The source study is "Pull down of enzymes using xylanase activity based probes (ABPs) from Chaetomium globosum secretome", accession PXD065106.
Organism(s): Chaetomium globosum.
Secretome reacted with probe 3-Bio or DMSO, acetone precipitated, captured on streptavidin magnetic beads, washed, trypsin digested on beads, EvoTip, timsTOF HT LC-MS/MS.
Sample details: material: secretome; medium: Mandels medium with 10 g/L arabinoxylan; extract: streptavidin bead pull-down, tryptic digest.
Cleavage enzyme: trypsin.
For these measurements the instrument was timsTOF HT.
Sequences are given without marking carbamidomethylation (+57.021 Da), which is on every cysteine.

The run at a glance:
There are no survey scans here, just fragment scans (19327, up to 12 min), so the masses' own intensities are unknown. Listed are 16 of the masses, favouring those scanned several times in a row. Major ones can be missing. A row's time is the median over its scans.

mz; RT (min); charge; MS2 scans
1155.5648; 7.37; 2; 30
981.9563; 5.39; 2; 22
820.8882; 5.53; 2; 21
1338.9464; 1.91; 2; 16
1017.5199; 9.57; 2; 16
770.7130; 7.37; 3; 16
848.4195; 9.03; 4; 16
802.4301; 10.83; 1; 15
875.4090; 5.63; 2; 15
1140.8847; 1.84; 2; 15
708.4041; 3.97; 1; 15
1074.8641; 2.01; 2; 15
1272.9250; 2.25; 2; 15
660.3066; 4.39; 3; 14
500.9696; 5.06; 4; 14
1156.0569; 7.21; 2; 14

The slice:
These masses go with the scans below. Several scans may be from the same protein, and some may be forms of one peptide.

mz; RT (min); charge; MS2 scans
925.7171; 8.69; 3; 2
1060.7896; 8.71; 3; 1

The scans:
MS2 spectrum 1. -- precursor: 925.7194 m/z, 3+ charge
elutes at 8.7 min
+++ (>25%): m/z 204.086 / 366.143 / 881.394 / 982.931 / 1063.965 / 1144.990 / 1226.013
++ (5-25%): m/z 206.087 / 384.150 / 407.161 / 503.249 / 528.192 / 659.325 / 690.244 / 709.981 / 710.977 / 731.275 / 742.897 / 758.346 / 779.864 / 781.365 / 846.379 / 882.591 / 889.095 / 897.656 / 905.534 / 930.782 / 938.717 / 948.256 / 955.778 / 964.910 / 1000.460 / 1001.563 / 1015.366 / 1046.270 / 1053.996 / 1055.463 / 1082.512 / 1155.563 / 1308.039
Marked peaks: none
Top candidate: no reliable match

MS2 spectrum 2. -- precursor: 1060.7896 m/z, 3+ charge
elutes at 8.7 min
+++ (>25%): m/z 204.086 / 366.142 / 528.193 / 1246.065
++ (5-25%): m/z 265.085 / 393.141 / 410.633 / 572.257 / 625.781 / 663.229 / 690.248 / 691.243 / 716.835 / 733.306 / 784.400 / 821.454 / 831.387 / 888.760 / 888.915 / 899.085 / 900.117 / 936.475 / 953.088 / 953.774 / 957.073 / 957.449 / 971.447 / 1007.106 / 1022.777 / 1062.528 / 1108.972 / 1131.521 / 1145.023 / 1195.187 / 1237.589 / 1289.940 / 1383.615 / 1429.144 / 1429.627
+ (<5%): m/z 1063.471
Marked peaks: none
Top candidate: no peptide assigned

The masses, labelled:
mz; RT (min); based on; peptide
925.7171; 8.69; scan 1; unknown
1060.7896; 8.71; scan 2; unknown